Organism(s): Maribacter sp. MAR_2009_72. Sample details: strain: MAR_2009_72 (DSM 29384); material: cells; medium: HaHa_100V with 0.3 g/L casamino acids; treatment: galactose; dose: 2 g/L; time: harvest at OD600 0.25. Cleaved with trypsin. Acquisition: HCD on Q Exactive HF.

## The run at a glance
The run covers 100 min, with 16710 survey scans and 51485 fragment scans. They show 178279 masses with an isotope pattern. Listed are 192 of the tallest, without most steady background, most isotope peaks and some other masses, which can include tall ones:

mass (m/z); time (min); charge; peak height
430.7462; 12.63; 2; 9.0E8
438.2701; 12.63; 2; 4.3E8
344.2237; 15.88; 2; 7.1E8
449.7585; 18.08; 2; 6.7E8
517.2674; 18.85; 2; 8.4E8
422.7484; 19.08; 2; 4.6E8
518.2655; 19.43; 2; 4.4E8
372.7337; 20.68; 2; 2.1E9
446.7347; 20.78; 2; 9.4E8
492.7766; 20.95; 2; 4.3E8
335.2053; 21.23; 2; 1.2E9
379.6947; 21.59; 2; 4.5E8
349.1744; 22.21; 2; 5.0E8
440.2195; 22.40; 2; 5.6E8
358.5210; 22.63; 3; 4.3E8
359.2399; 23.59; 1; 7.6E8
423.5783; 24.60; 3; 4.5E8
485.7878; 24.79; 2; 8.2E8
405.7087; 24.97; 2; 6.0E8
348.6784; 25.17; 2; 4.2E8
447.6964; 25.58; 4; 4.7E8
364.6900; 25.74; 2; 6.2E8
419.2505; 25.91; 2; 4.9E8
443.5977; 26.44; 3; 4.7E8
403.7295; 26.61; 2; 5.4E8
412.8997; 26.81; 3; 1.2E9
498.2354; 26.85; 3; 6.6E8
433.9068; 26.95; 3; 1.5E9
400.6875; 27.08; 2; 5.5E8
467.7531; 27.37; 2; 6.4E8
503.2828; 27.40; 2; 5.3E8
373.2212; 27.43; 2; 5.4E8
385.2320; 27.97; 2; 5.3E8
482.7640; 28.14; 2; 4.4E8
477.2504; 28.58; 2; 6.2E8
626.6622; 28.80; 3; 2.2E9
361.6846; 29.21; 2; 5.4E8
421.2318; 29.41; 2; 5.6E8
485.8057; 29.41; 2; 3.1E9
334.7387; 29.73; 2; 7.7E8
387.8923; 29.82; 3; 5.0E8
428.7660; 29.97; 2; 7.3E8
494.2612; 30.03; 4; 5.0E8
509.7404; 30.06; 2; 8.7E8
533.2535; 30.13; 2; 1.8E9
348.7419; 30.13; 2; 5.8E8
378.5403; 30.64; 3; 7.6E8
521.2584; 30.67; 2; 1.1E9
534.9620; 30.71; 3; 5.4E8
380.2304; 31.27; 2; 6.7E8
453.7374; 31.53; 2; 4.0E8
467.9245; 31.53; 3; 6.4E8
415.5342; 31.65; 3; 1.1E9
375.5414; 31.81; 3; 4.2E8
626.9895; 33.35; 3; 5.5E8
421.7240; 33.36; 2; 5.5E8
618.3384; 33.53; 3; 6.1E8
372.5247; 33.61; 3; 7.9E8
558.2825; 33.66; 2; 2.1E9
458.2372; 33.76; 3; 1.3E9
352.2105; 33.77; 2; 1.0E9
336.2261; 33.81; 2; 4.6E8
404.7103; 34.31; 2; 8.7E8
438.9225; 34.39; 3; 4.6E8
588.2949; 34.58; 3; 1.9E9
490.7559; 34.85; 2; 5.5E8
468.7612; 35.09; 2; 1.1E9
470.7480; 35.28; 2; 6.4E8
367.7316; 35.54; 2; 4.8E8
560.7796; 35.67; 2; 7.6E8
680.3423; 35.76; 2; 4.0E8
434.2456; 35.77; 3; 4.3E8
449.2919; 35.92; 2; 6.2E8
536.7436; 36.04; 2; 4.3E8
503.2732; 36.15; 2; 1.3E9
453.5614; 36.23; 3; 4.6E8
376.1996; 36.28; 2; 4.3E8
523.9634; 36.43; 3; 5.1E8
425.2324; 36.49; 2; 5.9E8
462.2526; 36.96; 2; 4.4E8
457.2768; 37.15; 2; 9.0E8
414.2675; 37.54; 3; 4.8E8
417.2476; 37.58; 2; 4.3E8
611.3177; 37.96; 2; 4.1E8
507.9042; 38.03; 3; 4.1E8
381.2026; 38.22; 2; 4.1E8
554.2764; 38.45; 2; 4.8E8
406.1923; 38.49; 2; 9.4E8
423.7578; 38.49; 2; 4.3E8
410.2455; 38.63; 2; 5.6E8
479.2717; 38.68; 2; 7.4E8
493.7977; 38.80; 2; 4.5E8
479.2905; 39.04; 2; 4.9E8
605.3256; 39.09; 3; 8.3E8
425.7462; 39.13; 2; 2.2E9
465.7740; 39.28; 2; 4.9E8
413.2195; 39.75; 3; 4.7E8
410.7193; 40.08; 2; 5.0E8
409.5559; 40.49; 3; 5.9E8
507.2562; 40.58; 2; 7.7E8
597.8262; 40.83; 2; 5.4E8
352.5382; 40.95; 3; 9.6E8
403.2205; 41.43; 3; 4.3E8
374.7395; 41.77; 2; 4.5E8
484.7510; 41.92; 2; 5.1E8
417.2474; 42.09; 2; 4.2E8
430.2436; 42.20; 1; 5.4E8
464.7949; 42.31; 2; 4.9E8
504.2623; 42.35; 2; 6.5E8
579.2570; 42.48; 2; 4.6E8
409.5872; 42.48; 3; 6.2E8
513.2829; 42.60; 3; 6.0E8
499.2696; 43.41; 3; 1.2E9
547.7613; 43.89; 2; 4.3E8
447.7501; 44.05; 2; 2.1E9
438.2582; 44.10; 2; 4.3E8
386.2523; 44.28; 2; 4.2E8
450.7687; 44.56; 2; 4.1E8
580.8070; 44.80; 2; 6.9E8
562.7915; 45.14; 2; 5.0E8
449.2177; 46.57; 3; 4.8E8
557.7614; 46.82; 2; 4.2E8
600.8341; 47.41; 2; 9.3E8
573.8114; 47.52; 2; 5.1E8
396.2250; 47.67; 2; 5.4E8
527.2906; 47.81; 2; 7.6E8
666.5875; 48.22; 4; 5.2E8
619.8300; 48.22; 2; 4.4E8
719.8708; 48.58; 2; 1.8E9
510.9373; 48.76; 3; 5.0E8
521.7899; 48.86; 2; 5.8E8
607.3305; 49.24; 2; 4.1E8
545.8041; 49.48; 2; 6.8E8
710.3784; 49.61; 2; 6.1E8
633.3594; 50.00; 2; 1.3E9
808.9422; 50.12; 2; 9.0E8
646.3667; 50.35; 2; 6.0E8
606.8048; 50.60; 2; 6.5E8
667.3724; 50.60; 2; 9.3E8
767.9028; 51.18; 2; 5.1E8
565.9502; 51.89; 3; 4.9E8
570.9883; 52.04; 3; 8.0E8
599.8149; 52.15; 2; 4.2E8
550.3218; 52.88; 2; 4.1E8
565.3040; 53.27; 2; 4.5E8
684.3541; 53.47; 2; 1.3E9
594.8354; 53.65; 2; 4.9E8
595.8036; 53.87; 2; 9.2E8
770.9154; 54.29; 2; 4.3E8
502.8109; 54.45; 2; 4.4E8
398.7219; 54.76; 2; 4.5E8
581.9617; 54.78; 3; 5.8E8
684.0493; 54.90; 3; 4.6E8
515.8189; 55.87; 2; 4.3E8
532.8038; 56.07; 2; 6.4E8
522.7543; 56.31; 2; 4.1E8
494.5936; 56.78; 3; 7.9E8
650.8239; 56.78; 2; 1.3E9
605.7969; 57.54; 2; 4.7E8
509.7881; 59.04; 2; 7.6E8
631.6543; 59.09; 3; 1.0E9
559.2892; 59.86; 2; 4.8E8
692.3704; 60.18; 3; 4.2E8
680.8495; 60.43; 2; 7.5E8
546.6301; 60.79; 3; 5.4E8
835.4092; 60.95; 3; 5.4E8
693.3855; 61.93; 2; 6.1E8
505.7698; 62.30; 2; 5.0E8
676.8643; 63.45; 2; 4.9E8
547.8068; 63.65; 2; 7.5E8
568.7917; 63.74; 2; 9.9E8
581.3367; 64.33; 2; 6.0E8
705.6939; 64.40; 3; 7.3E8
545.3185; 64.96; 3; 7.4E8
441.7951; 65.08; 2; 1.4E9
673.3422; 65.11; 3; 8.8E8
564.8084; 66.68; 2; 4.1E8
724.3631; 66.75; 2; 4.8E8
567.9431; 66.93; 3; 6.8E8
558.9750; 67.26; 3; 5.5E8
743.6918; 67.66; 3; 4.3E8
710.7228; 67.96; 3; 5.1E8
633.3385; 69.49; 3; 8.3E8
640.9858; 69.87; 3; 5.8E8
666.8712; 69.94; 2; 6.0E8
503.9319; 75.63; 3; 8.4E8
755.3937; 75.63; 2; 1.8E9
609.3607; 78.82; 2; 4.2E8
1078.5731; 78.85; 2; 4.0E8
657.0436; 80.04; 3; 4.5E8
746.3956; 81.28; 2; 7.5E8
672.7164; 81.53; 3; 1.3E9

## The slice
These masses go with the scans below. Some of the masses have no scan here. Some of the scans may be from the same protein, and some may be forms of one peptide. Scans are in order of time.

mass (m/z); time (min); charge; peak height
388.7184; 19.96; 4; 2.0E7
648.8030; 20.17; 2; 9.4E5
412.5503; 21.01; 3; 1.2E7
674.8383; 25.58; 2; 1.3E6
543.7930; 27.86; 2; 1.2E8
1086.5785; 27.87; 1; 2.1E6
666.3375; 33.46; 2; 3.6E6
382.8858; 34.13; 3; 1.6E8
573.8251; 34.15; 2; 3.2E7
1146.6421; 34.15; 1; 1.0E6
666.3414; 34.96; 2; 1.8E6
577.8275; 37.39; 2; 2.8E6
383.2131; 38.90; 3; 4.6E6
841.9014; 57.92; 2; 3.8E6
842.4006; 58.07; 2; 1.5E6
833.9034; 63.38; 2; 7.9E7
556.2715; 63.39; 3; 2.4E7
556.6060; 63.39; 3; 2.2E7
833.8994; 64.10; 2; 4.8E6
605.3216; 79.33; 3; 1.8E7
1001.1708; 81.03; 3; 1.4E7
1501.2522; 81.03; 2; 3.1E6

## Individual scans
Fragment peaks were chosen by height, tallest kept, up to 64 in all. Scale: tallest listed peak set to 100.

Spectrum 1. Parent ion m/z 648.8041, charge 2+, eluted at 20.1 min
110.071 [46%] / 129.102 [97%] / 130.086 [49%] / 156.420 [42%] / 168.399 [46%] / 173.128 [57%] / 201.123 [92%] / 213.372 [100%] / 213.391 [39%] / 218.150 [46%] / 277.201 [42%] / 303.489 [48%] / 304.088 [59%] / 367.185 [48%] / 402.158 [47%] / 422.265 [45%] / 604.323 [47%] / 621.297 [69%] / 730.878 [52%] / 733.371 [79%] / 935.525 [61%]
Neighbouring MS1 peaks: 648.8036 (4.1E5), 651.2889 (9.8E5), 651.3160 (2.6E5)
Interpreted peaks: y2 +AK (218.150), y6 (604.323), y7 +E (733.371), y7²⁺ (367.185), b2 +LS (201.123), y1-H2O (129.102), y1-NH3 (130.086), a2 (173.128)
Call: LSDTM(ox)EEGTVAK (high, 85%)
From: Dihydrolipoamide acetyltransferase component of pyruvate dehydrogenase complex (SAMN05192545_0250, A0ABY0U274, Maribacter dokdonensis)

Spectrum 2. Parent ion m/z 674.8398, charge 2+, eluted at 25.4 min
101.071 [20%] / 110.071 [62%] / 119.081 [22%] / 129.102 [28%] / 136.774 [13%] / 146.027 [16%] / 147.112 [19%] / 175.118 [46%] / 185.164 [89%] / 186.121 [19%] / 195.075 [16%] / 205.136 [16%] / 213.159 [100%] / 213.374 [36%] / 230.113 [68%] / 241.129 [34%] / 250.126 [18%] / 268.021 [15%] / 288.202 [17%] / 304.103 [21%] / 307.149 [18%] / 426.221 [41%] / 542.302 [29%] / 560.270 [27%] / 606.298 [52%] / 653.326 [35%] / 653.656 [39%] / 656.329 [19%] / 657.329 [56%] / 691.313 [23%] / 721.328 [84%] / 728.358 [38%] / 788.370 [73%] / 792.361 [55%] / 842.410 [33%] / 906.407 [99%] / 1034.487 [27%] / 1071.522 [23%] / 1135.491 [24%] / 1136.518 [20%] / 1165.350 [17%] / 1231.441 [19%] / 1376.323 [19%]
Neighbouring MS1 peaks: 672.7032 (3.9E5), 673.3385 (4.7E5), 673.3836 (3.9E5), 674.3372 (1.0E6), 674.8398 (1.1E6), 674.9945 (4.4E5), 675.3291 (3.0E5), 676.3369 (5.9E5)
Interpreted peaks: y1 +R (175.118), y2 +I (288.202), y5 +GNM(ox) (606.298), y8 +DAN (906.407), b2 +VL (213.159), y5-CH4SO (542.302), y8-CH4SO (842.410), a2 (185.164), Q immonium (101.071)
Call: VLTQDANGNM(ox)IR via the M+1 peak (low, 55%) or VLTQDAN(deam)GNM(ox)IR (low, 45%)

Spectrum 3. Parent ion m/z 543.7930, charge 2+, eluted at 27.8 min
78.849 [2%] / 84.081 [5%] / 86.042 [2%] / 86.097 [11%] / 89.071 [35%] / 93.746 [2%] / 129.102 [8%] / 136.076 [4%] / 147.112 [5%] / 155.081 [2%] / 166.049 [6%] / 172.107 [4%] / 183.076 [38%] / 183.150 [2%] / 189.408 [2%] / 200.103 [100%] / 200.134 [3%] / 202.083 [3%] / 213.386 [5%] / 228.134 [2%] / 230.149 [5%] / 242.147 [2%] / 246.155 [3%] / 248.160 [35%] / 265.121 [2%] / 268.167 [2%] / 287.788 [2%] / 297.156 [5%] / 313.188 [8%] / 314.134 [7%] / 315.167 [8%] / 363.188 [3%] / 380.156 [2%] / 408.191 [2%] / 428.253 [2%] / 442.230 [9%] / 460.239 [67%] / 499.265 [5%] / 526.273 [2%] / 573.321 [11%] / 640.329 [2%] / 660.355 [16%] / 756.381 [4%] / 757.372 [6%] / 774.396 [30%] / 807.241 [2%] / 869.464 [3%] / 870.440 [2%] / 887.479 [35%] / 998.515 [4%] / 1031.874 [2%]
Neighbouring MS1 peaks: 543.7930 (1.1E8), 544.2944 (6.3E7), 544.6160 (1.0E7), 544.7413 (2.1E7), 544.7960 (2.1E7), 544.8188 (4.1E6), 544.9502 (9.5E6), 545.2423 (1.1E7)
Interpreted peaks: y1 +K (147.112), y2 +T (248.160), y3 +D (363.188), y4 +P (460.239), y5 +L (573.321), y6 +S (660.355), y7 +N (774.396), y8 +I (887.479), b2 +AQ (200.103), b3 +I (313.188), y1-H2O (129.102), y2-H2O (230.149), y4-H2O (442.230), y7-H2O (756.381), y7-NH3 (757.372), y8-H2O (869.464), y9-NH3 (998.515), y9-H2O²⁺ (499.265), b2-NH3 (183.076), a2 (172.107), int NS (202.083), int IN (228.134), int QI (242.147), int INS-H2O (297.156), int PDT (314.134), int INS (315.167), int INSL (428.253), K-NH3 immonium (84.081), L/I immonium (86.097)
Call: AQINSLPDTK (very high, 99%)
From: Dihydrolipoamide acetyltransferase component of pyruvate dehydrogenase complex (SAMN05192545_0250, A0ABY0U274, Maribacter dokdonensis)

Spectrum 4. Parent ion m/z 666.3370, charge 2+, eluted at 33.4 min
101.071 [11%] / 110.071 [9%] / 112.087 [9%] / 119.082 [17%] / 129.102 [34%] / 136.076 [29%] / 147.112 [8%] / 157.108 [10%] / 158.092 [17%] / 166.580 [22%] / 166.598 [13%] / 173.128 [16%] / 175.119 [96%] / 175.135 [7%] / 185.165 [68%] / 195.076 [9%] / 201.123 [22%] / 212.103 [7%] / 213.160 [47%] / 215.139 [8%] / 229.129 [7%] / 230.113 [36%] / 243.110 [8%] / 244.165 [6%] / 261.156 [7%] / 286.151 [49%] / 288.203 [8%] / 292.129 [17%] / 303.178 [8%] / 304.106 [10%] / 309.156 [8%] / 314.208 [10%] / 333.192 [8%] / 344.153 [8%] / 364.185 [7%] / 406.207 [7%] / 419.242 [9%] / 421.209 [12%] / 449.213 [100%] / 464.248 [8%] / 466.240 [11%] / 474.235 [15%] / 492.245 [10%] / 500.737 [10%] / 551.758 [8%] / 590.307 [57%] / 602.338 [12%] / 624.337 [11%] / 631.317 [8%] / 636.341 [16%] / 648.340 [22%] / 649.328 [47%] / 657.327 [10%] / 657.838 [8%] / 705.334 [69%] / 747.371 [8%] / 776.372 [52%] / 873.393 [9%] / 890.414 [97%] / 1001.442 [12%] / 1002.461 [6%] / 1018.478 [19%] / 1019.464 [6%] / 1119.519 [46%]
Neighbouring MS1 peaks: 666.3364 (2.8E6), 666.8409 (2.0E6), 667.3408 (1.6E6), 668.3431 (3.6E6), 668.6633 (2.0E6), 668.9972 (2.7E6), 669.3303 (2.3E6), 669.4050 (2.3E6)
Interpreted peaks: y1 +R (175.119), y2 +I (288.203), y3 +M (419.242), y5 +GN (590.307), y8 +DAN (890.414), y9 +Q (1018.478), y10 +T (1119.519), b2 +VL (213.160), b3 +T (314.208), y1-H2O (157.108), y1-NH3 (158.092), y8-NH3 (873.393), y9-NH3 (1001.442), y9-H2O²⁺ (500.737), a2 (185.165), int ANG (243.110), Q immonium (101.071), R-NH3 immonium (112.087)
Call: VLTQDANGNMIR (high, 90%)

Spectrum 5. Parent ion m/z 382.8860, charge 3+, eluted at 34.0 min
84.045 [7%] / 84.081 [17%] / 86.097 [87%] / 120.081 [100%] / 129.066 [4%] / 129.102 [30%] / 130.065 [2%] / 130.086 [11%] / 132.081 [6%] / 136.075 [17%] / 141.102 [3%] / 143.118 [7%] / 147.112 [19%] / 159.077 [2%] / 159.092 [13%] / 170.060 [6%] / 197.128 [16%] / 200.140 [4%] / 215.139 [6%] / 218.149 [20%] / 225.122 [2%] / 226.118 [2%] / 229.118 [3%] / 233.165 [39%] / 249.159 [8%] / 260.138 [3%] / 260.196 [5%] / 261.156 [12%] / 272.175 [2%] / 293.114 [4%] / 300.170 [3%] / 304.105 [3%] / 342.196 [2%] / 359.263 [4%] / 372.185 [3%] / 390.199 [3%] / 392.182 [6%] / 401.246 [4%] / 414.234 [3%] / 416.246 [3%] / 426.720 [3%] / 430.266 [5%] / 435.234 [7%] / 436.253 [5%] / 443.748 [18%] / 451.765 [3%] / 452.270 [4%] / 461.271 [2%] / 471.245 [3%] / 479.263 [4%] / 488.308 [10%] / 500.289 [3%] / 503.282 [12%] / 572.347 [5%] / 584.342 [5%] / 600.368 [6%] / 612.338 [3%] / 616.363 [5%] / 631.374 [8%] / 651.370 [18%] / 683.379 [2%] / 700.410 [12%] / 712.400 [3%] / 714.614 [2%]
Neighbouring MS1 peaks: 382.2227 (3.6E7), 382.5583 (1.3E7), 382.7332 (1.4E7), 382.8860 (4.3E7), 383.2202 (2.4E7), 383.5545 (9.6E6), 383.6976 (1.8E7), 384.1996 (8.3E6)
Interpreted peaks: y1 +K (147.112), y4 +PAT (416.246), y5 +R (572.347), y6 +Q (700.410), y7²⁺ +W (443.748), y8²⁺ +L (500.289), b2 +FL (261.156), y1-H2O (129.102), y1-NH3 (130.086), y6-NH3 (683.379), y6-NH3²⁺ (342.196), y7-NH3²⁺ (435.234), a2 (233.165), int LW-CO (272.175), int LW (300.170), int WQR (471.245), Q-NH3 immonium (84.045), K-NH3 immonium (84.081), L/I immonium (86.097), F immonium (120.081), W immonium (159.092)
Call: FLWQRPATK (high, 95%)

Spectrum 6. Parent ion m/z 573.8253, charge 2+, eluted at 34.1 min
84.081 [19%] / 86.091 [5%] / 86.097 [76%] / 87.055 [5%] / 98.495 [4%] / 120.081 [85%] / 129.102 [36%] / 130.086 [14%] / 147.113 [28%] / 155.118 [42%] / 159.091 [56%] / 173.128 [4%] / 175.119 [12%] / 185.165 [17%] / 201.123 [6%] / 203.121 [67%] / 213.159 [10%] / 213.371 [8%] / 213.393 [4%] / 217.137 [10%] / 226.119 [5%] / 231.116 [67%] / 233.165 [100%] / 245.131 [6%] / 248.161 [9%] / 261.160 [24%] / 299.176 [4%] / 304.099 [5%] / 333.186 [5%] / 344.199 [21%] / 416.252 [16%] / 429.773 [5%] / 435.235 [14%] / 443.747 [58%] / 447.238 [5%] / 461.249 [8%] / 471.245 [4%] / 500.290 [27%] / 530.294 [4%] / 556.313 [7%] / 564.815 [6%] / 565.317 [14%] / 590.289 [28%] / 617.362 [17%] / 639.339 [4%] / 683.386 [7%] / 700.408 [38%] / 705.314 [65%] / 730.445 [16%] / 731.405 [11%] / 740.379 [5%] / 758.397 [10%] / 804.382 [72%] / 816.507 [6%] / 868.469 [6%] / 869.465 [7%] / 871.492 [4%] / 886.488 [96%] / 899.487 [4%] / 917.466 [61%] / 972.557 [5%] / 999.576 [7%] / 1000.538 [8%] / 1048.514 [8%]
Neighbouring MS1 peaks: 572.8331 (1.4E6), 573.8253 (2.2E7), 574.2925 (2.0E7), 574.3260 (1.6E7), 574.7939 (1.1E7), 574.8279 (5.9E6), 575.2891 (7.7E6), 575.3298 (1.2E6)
Same neutral mass as scan 5, at another charge and at about the same time. Shared peaks include that scan's b2, y1, y4, y6, y7²⁺ and y8²⁺.
Interpreted peaks: y1 +K (147.113), y2 +T (248.161), y4 +PA (416.252), y6 +QR (700.408), y7 +W (886.488), y7²⁺ (443.747), y8 +L (999.576), y8²⁺ (500.290), b2 +FL (261.160), b3 +W (447.238), b5 +QR (731.405), b7 +PA (899.487), b8 +T (1000.538), y1-H2O (129.102), y1-NH3 (130.086), y6-NH3 (683.386), y7-H2O (868.469), y7-NH3 (869.465), y7-NH3²⁺ (435.235), a2 (233.165), a7 (871.492), precursor-H2O²⁺ (564.815), precursor-NH3²⁺ (565.317), int WQR (471.245), K-NH3 immonium (84.081), L/I immonium (86.097), F immonium (120.081), W immonium (159.091)
Call: FLWQRPATK (very high, 99%)
Probably mixed in: VMIVDEQTGR (2+), giving y1 (175.119), b2 (231.116), y3 (333.186), b3 (344.199), y4 (461.249), y5 (590.289), y6 (705.314), y7 (804.382), y8 (917.466), y9 (1048.514)

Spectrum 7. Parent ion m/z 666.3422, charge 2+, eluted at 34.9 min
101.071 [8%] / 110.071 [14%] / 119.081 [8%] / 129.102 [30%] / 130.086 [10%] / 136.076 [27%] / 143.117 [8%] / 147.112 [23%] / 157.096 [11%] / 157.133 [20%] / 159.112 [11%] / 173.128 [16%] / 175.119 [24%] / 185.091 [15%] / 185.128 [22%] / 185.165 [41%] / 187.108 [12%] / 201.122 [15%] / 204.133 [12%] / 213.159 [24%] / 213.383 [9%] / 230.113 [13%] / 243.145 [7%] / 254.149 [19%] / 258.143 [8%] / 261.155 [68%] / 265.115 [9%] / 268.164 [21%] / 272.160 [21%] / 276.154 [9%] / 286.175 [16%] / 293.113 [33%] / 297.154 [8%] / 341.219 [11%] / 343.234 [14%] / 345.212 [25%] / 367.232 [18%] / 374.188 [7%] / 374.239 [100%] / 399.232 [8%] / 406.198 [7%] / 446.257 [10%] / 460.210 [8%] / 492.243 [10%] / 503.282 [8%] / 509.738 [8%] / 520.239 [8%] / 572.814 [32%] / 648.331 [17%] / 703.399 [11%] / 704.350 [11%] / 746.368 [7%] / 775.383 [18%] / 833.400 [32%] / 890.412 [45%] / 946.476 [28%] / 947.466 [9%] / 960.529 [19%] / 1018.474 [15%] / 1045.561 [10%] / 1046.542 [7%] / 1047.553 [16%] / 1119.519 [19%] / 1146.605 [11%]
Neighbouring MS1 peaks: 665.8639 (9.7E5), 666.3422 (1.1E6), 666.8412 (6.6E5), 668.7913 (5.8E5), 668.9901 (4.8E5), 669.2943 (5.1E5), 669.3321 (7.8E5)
Same precursor as scan 4. Shared peaks include scan 4's b2, y1, y8, y9 and y10.
Interpreted peaks: y1 +R (175.119), y6 (704.350), y7 +A (775.383), y8 +D (890.412), y9 +Q (1018.474), y9²⁺ (509.738), y10 +T (1119.519), b2 +VL (213.159), a2 (185.165), Q immonium (101.071)
Call: VLTQDANGNMIR (very high, 99%)

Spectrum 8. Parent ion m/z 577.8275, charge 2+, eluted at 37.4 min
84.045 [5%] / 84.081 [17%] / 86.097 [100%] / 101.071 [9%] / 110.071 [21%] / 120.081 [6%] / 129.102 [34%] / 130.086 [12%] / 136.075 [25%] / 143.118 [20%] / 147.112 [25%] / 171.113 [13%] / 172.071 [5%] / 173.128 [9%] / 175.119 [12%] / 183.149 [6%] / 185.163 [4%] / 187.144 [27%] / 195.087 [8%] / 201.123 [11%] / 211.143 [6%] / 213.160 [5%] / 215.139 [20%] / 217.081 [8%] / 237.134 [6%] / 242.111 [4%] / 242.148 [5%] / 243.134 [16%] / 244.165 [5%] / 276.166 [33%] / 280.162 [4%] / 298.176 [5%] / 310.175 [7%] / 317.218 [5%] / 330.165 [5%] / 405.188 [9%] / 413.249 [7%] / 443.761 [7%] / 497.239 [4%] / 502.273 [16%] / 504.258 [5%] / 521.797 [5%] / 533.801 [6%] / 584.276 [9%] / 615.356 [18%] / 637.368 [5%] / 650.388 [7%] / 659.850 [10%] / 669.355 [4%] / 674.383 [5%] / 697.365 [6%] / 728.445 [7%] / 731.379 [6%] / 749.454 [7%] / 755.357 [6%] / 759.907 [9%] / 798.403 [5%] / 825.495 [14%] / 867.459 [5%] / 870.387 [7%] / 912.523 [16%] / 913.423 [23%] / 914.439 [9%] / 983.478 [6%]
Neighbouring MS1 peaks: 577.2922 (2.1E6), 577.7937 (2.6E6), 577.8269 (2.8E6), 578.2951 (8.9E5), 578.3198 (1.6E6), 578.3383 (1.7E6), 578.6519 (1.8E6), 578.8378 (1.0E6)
Interpreted peaks: y1 +R (175.119), y4 +AQQ (502.273), y5 +I (615.356), y6 +L (728.445), y7 +P (825.495), y7²⁺ (413.249), y8 +S (912.523), b2 +IE (243.134), b3 +S (330.165), a2 (215.139), int SPL (298.176), E-H2O immonium (84.045), L/I immonium (86.097), Q immonium (101.071)
Call: IESPLIAQQR (very high, 99%)

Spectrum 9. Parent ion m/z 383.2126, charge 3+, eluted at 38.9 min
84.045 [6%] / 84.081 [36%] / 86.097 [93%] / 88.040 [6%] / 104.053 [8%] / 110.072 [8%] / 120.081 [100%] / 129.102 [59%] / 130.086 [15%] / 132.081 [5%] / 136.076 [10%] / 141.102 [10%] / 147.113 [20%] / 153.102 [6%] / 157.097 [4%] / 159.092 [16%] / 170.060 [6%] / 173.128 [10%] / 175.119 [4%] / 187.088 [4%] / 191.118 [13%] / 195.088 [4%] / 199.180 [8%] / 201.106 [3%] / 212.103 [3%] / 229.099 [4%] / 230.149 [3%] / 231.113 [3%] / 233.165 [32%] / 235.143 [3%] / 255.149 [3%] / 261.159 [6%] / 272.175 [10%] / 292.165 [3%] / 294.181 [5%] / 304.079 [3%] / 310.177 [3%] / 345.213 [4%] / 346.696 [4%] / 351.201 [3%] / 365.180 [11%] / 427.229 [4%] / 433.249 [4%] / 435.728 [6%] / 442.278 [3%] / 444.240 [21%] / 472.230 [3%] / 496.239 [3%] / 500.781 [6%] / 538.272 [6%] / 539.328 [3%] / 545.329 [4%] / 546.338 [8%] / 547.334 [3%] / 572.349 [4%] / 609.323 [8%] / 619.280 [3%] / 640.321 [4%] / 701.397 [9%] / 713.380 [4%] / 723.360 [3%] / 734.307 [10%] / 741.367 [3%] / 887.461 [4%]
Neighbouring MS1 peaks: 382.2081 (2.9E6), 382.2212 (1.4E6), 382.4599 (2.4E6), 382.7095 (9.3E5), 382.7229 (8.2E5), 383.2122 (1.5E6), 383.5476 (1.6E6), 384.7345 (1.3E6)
Against scan 5, this peptide measures about 0.98 Da heavier. Recurring here: scan 5's b2, y1 and y5. Moved by the same mass, divided by the ion's charge: scan 5's y6 to 701.397, y7²⁺ to 444.240, y8²⁺ to 500.781.
Interpreted peaks: y1 +K (147.113), y5 (572.349), y6 +Q(deam) (701.397), y6²⁺ (351.201), y7 +W (887.461), y7²⁺ (444.240), y8²⁺ +L (500.781), b2 +FL (261.159), y1-H2O (129.102), y1-NH3 (130.086), y2-H2O (230.149), y7-NH3²⁺ (435.728), a2 (233.165), int WQ(deam)R (472.230), K-NH3 immonium (84.081), L/I immonium (86.097), F immonium (120.081), W immonium (159.092)
Call: FLWQ(deam)RPATK (very high, 98%)

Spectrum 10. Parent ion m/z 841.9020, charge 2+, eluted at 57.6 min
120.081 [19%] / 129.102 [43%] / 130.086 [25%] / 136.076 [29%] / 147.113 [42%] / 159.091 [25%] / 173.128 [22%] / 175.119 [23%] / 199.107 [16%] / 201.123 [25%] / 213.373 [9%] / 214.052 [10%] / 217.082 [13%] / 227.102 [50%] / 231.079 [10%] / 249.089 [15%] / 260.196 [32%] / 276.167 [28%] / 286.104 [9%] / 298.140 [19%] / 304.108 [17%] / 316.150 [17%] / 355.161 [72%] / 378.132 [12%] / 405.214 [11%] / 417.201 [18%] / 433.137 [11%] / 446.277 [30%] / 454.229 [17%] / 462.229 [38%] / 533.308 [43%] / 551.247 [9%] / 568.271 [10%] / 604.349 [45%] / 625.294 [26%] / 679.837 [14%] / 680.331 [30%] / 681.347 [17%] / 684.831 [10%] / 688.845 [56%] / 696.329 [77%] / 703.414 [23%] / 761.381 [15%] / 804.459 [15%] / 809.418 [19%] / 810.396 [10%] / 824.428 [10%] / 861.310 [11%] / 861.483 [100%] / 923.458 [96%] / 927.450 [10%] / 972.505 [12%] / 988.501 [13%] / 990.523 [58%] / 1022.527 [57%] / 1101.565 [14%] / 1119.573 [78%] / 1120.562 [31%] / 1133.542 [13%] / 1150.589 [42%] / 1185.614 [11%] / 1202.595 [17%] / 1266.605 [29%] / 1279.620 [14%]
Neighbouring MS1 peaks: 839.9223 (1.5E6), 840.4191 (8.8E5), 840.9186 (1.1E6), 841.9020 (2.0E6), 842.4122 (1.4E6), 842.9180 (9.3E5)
Interpreted peaks: y1 +K (147.113), y2 +L (260.196), y3 +W (446.277), y4 +S (533.308), y5 +A (604.349), y6 +V (703.414), y7 +T (804.459), y8 +G (861.483), y9 +E (990.523), y10 +E (1119.573), y11 +M(ox) (1266.605), b2 +LS (201.123), b3 +D (316.150), b4 +T (417.201), y1-H2O (129.102), y1-NH3 (130.086), y10-H2O (1101.565), y11-NH3²⁺ (625.294), b3-H2O (298.140), a2 (173.128), int DT (217.082), int TM(ox)-H2O (231.079), int TM(ox) (249.089), int TM(ox)E (378.132), W immonium (159.091)
Call: LSDTM(ox)EEGTVASWLK (very high, 99%)
From: Dihydrolipoamide acetyltransferase component of pyruvate dehydrogenase complex (SAMN05192545_0250, A0ABY0U274, Maribacter dokdonensis)

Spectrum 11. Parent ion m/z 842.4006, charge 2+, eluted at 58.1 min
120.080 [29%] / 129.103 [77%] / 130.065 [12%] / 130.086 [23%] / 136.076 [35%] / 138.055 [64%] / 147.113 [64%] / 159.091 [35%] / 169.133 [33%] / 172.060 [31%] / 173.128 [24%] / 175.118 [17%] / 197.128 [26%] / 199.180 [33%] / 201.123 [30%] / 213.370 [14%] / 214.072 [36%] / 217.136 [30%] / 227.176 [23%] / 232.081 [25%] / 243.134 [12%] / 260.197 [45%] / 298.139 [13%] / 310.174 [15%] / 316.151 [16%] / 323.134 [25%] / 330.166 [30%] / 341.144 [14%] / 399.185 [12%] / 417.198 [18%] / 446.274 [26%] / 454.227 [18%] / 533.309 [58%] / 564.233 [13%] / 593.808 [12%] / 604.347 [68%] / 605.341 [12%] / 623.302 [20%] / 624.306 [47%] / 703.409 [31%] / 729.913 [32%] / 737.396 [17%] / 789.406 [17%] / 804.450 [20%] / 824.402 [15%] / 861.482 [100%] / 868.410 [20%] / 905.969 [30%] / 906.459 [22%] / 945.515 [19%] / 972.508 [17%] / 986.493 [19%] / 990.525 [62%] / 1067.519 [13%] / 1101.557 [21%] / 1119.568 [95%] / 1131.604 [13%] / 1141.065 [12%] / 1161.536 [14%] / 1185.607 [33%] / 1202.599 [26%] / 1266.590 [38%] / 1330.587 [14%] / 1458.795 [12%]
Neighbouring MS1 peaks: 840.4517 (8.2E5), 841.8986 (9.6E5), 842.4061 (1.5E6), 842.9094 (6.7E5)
Interpreted peaks: y1 +K (147.113), y2 +L (260.197), y3 +W (446.274), y4 +S (533.309), y5 +A (604.347), y6 +V (703.409), y8 +GT (861.482), y9 +E (990.525), y10 +E (1119.568), b2 +LS (201.123), b3 +D (316.151), b4 +T (417.198), b5 +M(ox) (564.233), y1-H2O (129.103), y1-NH3 (130.086), y9-H2O (972.508), y10-H2O (1101.557), y11-CH4SO (1202.599), b3-H2O (298.139), b4-H2O (399.185), a2 (173.128), W immonium (159.091)
Call: LSDTM(ox)EEGTVASWLK via the M+1 peak (very high, 99%)
From: Dihydrolipoamide acetyltransferase component of pyruvate dehydrogenase complex (SAMN05192545_0250, A0ABY0U274, Maribacter dokdonensis)

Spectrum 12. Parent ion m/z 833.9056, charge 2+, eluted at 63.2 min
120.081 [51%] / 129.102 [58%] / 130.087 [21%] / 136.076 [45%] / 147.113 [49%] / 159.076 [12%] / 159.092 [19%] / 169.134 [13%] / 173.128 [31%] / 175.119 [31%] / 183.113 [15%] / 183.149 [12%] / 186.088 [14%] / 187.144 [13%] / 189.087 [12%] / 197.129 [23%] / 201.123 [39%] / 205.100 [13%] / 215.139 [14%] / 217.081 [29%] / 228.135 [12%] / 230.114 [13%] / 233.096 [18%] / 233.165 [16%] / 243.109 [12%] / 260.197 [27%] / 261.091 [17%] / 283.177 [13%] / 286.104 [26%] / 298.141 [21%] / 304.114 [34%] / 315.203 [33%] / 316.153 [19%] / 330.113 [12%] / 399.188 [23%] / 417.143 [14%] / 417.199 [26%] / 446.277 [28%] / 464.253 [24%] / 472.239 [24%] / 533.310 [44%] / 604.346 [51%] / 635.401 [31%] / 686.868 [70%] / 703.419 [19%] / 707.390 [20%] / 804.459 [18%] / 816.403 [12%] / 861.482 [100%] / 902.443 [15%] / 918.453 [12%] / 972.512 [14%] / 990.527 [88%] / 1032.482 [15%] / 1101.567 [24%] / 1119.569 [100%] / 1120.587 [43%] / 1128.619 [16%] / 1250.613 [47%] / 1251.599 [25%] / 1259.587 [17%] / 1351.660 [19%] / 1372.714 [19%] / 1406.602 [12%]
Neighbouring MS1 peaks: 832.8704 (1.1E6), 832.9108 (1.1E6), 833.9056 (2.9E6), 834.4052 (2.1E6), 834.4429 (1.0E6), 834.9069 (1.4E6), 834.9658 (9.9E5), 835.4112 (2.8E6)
Against scan 10, this peptide measures about 15.99 Da lighter. The peaks in common include scan 10's y3, y4, y5, y6, y7, y8, y9 and y10. Shifted by that mass: scan 10's y11 to 1250.613.
Interpreted peaks: y1 +K (147.113), y2 +L (260.197), y3 +W (446.277), y4 +S (533.310), y5 +A (604.346), y6 +V (703.419), y7 +T (804.459), y8 +G (861.482), y9 +E (990.527), y10 +E (1119.569), y11 +M (1250.613), y12 +T (1351.660), b2 +LS (201.123), b3 +D (316.153), b4 +T (417.199), y1-H2O (129.102), y1-NH3 (130.087), y9-H2O (972.512), y10-H2O (1101.567), b2-H2O (183.113), b3-H2O (298.141), b4-H2O (399.188), a2 (173.128), int GT (159.076), int DT-CO (189.087), int TM-CO (205.100), int DT (217.081), int TM (233.096), int ME (261.091), int SDT-H2O (286.104), int SDT (304.114), W immonium (159.092)
Call: LSDTMEEGTVASWLK (very high, 99%)
From: Dihydrolipoamide acetyltransferase component of pyruvate dehydrogenase complex (SAMN05192545_0250, A0ABY0U274, Maribacter dokdonensis)

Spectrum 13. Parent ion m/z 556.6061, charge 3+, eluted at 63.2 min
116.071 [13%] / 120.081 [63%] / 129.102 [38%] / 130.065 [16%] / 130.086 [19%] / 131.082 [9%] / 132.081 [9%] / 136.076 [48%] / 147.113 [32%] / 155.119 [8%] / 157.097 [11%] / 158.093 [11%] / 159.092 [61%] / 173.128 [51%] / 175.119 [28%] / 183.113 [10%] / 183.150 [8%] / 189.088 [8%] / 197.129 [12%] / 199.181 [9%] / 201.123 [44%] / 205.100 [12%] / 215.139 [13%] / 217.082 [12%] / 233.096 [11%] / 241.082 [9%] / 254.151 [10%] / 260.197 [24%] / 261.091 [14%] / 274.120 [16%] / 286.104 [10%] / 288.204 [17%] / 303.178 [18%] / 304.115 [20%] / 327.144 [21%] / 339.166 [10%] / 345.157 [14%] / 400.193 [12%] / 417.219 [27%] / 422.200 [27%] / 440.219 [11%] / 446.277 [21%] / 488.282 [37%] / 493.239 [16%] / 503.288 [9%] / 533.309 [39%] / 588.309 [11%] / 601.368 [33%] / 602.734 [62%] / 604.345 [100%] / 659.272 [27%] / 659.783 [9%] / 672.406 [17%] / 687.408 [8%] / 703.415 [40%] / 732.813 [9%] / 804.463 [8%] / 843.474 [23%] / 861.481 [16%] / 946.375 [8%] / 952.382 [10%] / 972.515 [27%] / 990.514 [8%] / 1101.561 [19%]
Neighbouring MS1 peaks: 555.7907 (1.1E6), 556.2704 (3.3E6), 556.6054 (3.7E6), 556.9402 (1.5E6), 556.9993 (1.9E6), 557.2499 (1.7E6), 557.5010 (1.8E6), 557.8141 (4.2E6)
Interpreted peaks: y1 +K (147.113), y2 +L (260.197), y3 +W (446.277), y4 +S (533.309), y5 +A (604.345), y6 +V (703.415), y7 +T (804.463), y8 +G (861.481), b2 +LS (201.123), y1-H2O (129.102), y1-NH3 (130.086), y8-H2O (843.474), y9-H2O (972.515), y10-H2O (1101.561), b2-H2O (183.113), b6-H2O (659.272), b9-H2O (946.375), a2 (173.128), int DT-CO (189.088), int TM-CO (205.100), int DT (217.082), int TM (233.096), int ME (261.091), int SW (274.120), int SDT-H2O (286.104), int SDT (304.115), int ASW-H2O (327.144), int ASW (345.157), W immonium (159.092)
Call: LSDTMEEGTVASWLK via the M+1 peak (very high, 99%)
From: Dihydrolipoamide acetyltransferase component of pyruvate dehydrogenase complex (SAMN05192545_0250, A0ABY0U274, Maribacter dokdonensis)

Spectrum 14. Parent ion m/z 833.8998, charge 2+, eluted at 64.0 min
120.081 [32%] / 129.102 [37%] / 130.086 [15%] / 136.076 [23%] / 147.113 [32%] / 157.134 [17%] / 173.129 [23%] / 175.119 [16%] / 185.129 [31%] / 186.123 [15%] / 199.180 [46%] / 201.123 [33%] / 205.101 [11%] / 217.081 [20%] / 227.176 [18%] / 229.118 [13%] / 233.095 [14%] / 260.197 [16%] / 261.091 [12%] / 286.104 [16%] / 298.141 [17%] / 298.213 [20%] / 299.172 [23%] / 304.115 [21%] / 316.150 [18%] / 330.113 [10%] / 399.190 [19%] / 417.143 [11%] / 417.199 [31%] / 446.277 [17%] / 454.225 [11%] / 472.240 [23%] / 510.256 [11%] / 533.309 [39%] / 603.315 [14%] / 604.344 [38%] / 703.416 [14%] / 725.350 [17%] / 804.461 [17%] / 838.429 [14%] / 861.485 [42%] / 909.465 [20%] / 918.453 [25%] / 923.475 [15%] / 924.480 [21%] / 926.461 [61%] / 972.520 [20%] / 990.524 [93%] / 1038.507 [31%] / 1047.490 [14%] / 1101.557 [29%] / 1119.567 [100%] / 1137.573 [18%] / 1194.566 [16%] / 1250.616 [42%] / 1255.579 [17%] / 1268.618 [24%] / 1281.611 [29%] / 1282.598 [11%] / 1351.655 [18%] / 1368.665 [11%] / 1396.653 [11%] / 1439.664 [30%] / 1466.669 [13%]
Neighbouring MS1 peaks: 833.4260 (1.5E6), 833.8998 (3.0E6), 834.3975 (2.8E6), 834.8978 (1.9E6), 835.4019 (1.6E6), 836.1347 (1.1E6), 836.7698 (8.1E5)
The same precursor as scan 12. The peaks in common include that scan's y5, y6, y7, y8, y9, y10, y11 and y12.
Interpreted peaks: y1 +K (147.113), y2 +L (260.197), y3 +W (446.277), y4 +S (533.309), y5 +A (604.344), y6 +V (703.416), y7 +T (804.461), y8 +G (861.485), y9 +E (990.524), y10 +E (1119.567), y11 +M (1250.616), y12 +T (1351.655), y13 +D (1466.669), b2 +LS (201.123), b3 +D (316.150), b4 +T (417.199), y1-H2O (129.102), y1-NH3 (130.086), y9-H2O (972.520), y10-H2O (1101.557), b3-H2O (298.141), b4-H2O (399.190), a2 (173.129), int TM-CO (205.101), int DT (217.081), int TM (233.095), int ME (261.091), int SDT-H2O (286.104), int SDT (304.115)
Call: LSDTMEEGTVASWLK (very high, 99%)
From: Dihydrolipoamide acetyltransferase component of pyruvate dehydrogenase complex (SAMN05192545_0250, A0ABY0U274, Maribacter dokdonensis)
Probably mixed in: ILGTSFESLDLAEDR (2+), giving y1 (175.119), b2 (227.176), y8 (918.453), y9 (1047.490), y10 (1194.566), y13 (1439.664)

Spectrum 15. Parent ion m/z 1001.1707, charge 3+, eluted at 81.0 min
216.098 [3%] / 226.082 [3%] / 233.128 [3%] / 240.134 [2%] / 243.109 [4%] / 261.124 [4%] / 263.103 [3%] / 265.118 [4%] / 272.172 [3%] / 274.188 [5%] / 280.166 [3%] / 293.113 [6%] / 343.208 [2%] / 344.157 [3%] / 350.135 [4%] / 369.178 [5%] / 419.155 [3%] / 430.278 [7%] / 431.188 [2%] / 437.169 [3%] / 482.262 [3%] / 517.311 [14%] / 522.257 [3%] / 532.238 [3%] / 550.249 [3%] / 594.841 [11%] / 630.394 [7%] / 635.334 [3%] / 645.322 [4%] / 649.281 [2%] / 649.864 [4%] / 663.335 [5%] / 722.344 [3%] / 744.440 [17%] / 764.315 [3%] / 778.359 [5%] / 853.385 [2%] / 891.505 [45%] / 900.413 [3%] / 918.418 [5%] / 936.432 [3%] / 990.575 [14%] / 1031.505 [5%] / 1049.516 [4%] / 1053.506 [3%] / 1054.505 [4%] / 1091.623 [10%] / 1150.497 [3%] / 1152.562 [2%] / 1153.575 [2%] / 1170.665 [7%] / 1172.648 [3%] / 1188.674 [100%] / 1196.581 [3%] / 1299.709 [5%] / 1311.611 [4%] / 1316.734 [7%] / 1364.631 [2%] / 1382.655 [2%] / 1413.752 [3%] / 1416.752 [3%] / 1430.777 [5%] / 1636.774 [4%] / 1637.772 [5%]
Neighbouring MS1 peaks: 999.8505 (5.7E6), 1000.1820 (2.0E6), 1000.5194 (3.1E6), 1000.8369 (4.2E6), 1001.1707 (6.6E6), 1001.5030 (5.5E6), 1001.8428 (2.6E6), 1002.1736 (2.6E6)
Interpreted peaks: y2 +VR (274.188), y4 +GV (430.278), y5 +S (517.311), y6 +L (630.394), y7 +N (744.440), y8 +F (891.505), y9 +V (990.575), y10 +T (1091.623), y11 +P (1188.674), y11²⁺ (594.841), y12 +Q (1316.734), y13 +N (1430.777), b2 +YE (293.113), b3 +G (350.135), b4 +S (437.169), b5 +L (550.249), b6 +L (663.335), b7 +D (778.359), b9 +GT (936.432), b10 +L (1049.516), b11 +F (1196.581), b12 +D (1311.611), b13 +A (1382.655), y11-H2O (1170.665), y12-NH3 (1299.709), y12-H2O²⁺ (649.864), y13-NH3 (1413.752), b4-H2O (419.155), b5-H2O (532.238), b6-H2O (645.322), b9-H2O (918.418), b10-H2O (1031.505), b13-H2O (1364.631), a2 (265.118), a5 (522.257), int TN (216.098), int NQ (243.109), int FD (263.103), int TNQ (344.157), int STNQ (431.188)
Call: YEGSLLDGTLFDASTNQPTVFNLSGVVR via the M+1 peak (very high, 99%)

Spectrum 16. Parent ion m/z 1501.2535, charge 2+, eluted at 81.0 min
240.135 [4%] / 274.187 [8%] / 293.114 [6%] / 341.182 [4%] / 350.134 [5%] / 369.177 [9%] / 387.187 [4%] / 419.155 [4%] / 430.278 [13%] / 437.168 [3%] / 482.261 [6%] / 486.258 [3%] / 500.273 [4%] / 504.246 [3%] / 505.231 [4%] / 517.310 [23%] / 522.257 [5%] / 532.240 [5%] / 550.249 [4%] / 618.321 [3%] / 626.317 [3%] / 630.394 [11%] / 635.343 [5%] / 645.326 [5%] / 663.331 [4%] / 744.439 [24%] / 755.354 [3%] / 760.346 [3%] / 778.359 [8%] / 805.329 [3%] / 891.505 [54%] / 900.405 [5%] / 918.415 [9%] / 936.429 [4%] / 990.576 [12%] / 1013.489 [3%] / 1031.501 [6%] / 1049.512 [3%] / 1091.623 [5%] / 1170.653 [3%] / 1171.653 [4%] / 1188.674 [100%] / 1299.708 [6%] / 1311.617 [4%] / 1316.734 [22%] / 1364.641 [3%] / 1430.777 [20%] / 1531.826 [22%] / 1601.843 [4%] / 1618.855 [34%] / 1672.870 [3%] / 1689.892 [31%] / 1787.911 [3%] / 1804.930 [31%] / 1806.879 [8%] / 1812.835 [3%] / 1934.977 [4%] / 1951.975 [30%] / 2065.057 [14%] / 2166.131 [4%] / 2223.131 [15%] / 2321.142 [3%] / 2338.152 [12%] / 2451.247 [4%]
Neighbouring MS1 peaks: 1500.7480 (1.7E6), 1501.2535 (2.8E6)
Interpreted peaks: y2 +VR (274.187), y4 +GV (430.278), y5 +S (517.310), y6 +L (630.394), y7 +N (744.439), y8 +F (891.505), y9 +V (990.576), y10 +T (1091.623), y11 +P (1188.674), y12 +Q (1316.734), y13 +N (1430.777), y14 +T (1531.826), y15 +S (1618.855), y16 +A (1689.892), y17 +D (1804.930), y18 +F (1951.975), y19 +L (2065.057), y20 +T (2166.131), y21 +G (2223.131), y22 +D (2338.152), y23 +L (2451.247), b2 +YE (293.114), b3 +G (350.134), b4 +S (437.168), b5 +L (550.249), b6 +L (663.331), b7 +D (778.359), b9 +GT (936.429), b10 +L (1049.512), b12 +FD (1311.617), b17 (1812.835), y11-H2O (1170.653), y11-NH3 (1171.653), y12-NH3 (1299.708), y15-NH3 (1601.843), y16-NH3 (1672.870), y17-NH3 (1787.911), y18-NH3 (1934.977), y22-NH3 (2321.142), b4-H2O (419.155), b5-H2O (532.240), b6-H2O (645.326), b7-H2O (760.346), b9-H2O (918.415), b10-H2O (1031.501), b13-H2O (1364.641), a5 (522.257), a6 (635.343), int EGSL (387.187)
Call: YEGSLLDGTLFDASTNQPTVFNLSGVVR via the M+1 peak (very high, 99%)

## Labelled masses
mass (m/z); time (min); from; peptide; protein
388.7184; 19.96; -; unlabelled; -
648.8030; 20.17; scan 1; LSDTM(ox)EEGTVAK; Dihydrolipoamide acetyltransferase component of pyruvate dehydrogenase complex (A0ABY0U274)
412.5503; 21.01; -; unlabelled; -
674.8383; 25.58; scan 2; VLTQDANGNM(ox)IR via the M+1 peak (uncertain); -
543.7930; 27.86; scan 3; AQINSLPDTK; Dihydrolipoamide acetyltransferase component of pyruvate dehydrogenase complex (A0ABY0U274)
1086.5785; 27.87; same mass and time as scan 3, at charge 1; AQINSLPDTK; Dihydrolipoamide acetyltransferase component of pyruvate dehydrogenase complex (A0ABY0U274)
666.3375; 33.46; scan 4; VLTQDANGNMIR; -
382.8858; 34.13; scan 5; FLWQRPATK; -
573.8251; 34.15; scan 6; FLWQRPATK; -
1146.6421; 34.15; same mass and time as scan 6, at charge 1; FLWQRPATK; -
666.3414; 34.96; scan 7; VLTQDANGNMIR; -
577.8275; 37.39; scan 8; IESPLIAQQR; -
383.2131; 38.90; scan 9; FLWQ(deam)RPATK; -
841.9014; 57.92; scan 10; LSDTM(ox)EEGTVASWLK; Dihydrolipoamide acetyltransferase component of pyruvate dehydrogenase complex (A0ABY0U274)
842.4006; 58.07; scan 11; LSDTM(ox)EEGTVASWLK via the M+1 peak; Dihydrolipoamide acetyltransferase component of pyruvate dehydrogenase complex (A0ABY0U274)
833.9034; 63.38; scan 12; LSDTMEEGTVASWLK; Dihydrolipoamide acetyltransferase component of pyruvate dehydrogenase complex (A0ABY0U274)
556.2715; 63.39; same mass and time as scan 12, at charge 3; LSDTMEEGTVASWLK; Dihydrolipoamide acetyltransferase component of pyruvate dehydrogenase complex (A0ABY0U274)
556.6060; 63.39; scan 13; LSDTMEEGTVASWLK via the M+1 peak; Dihydrolipoamide acetyltransferase component of pyruvate dehydrogenase complex (A0ABY0U274)
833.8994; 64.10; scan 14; LSDTMEEGTVASWLK; Dihydrolipoamide acetyltransferase component of pyruvate dehydrogenase complex (A0ABY0U274)
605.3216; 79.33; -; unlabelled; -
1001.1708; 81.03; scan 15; YEGSLLDGTLFDASTNQPTVFNLSGVVR via the M+1 peak; -
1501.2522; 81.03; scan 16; YEGSLLDGTLFDASTNQPTVFNLSGVVR via the M+1 peak; -

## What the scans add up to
- Scans 1, 3, 10, 11, 12, 13 and 14: 3 peptides of Dihydrolipoamide acetyltransferase component of pyruvate dehydrogenase complex (SAMN05192545_0250, A0ABY0U274, Maribacter dokdonensis). These scans cover residues 10-21, 132-146 and 364-373 of its 545 residues.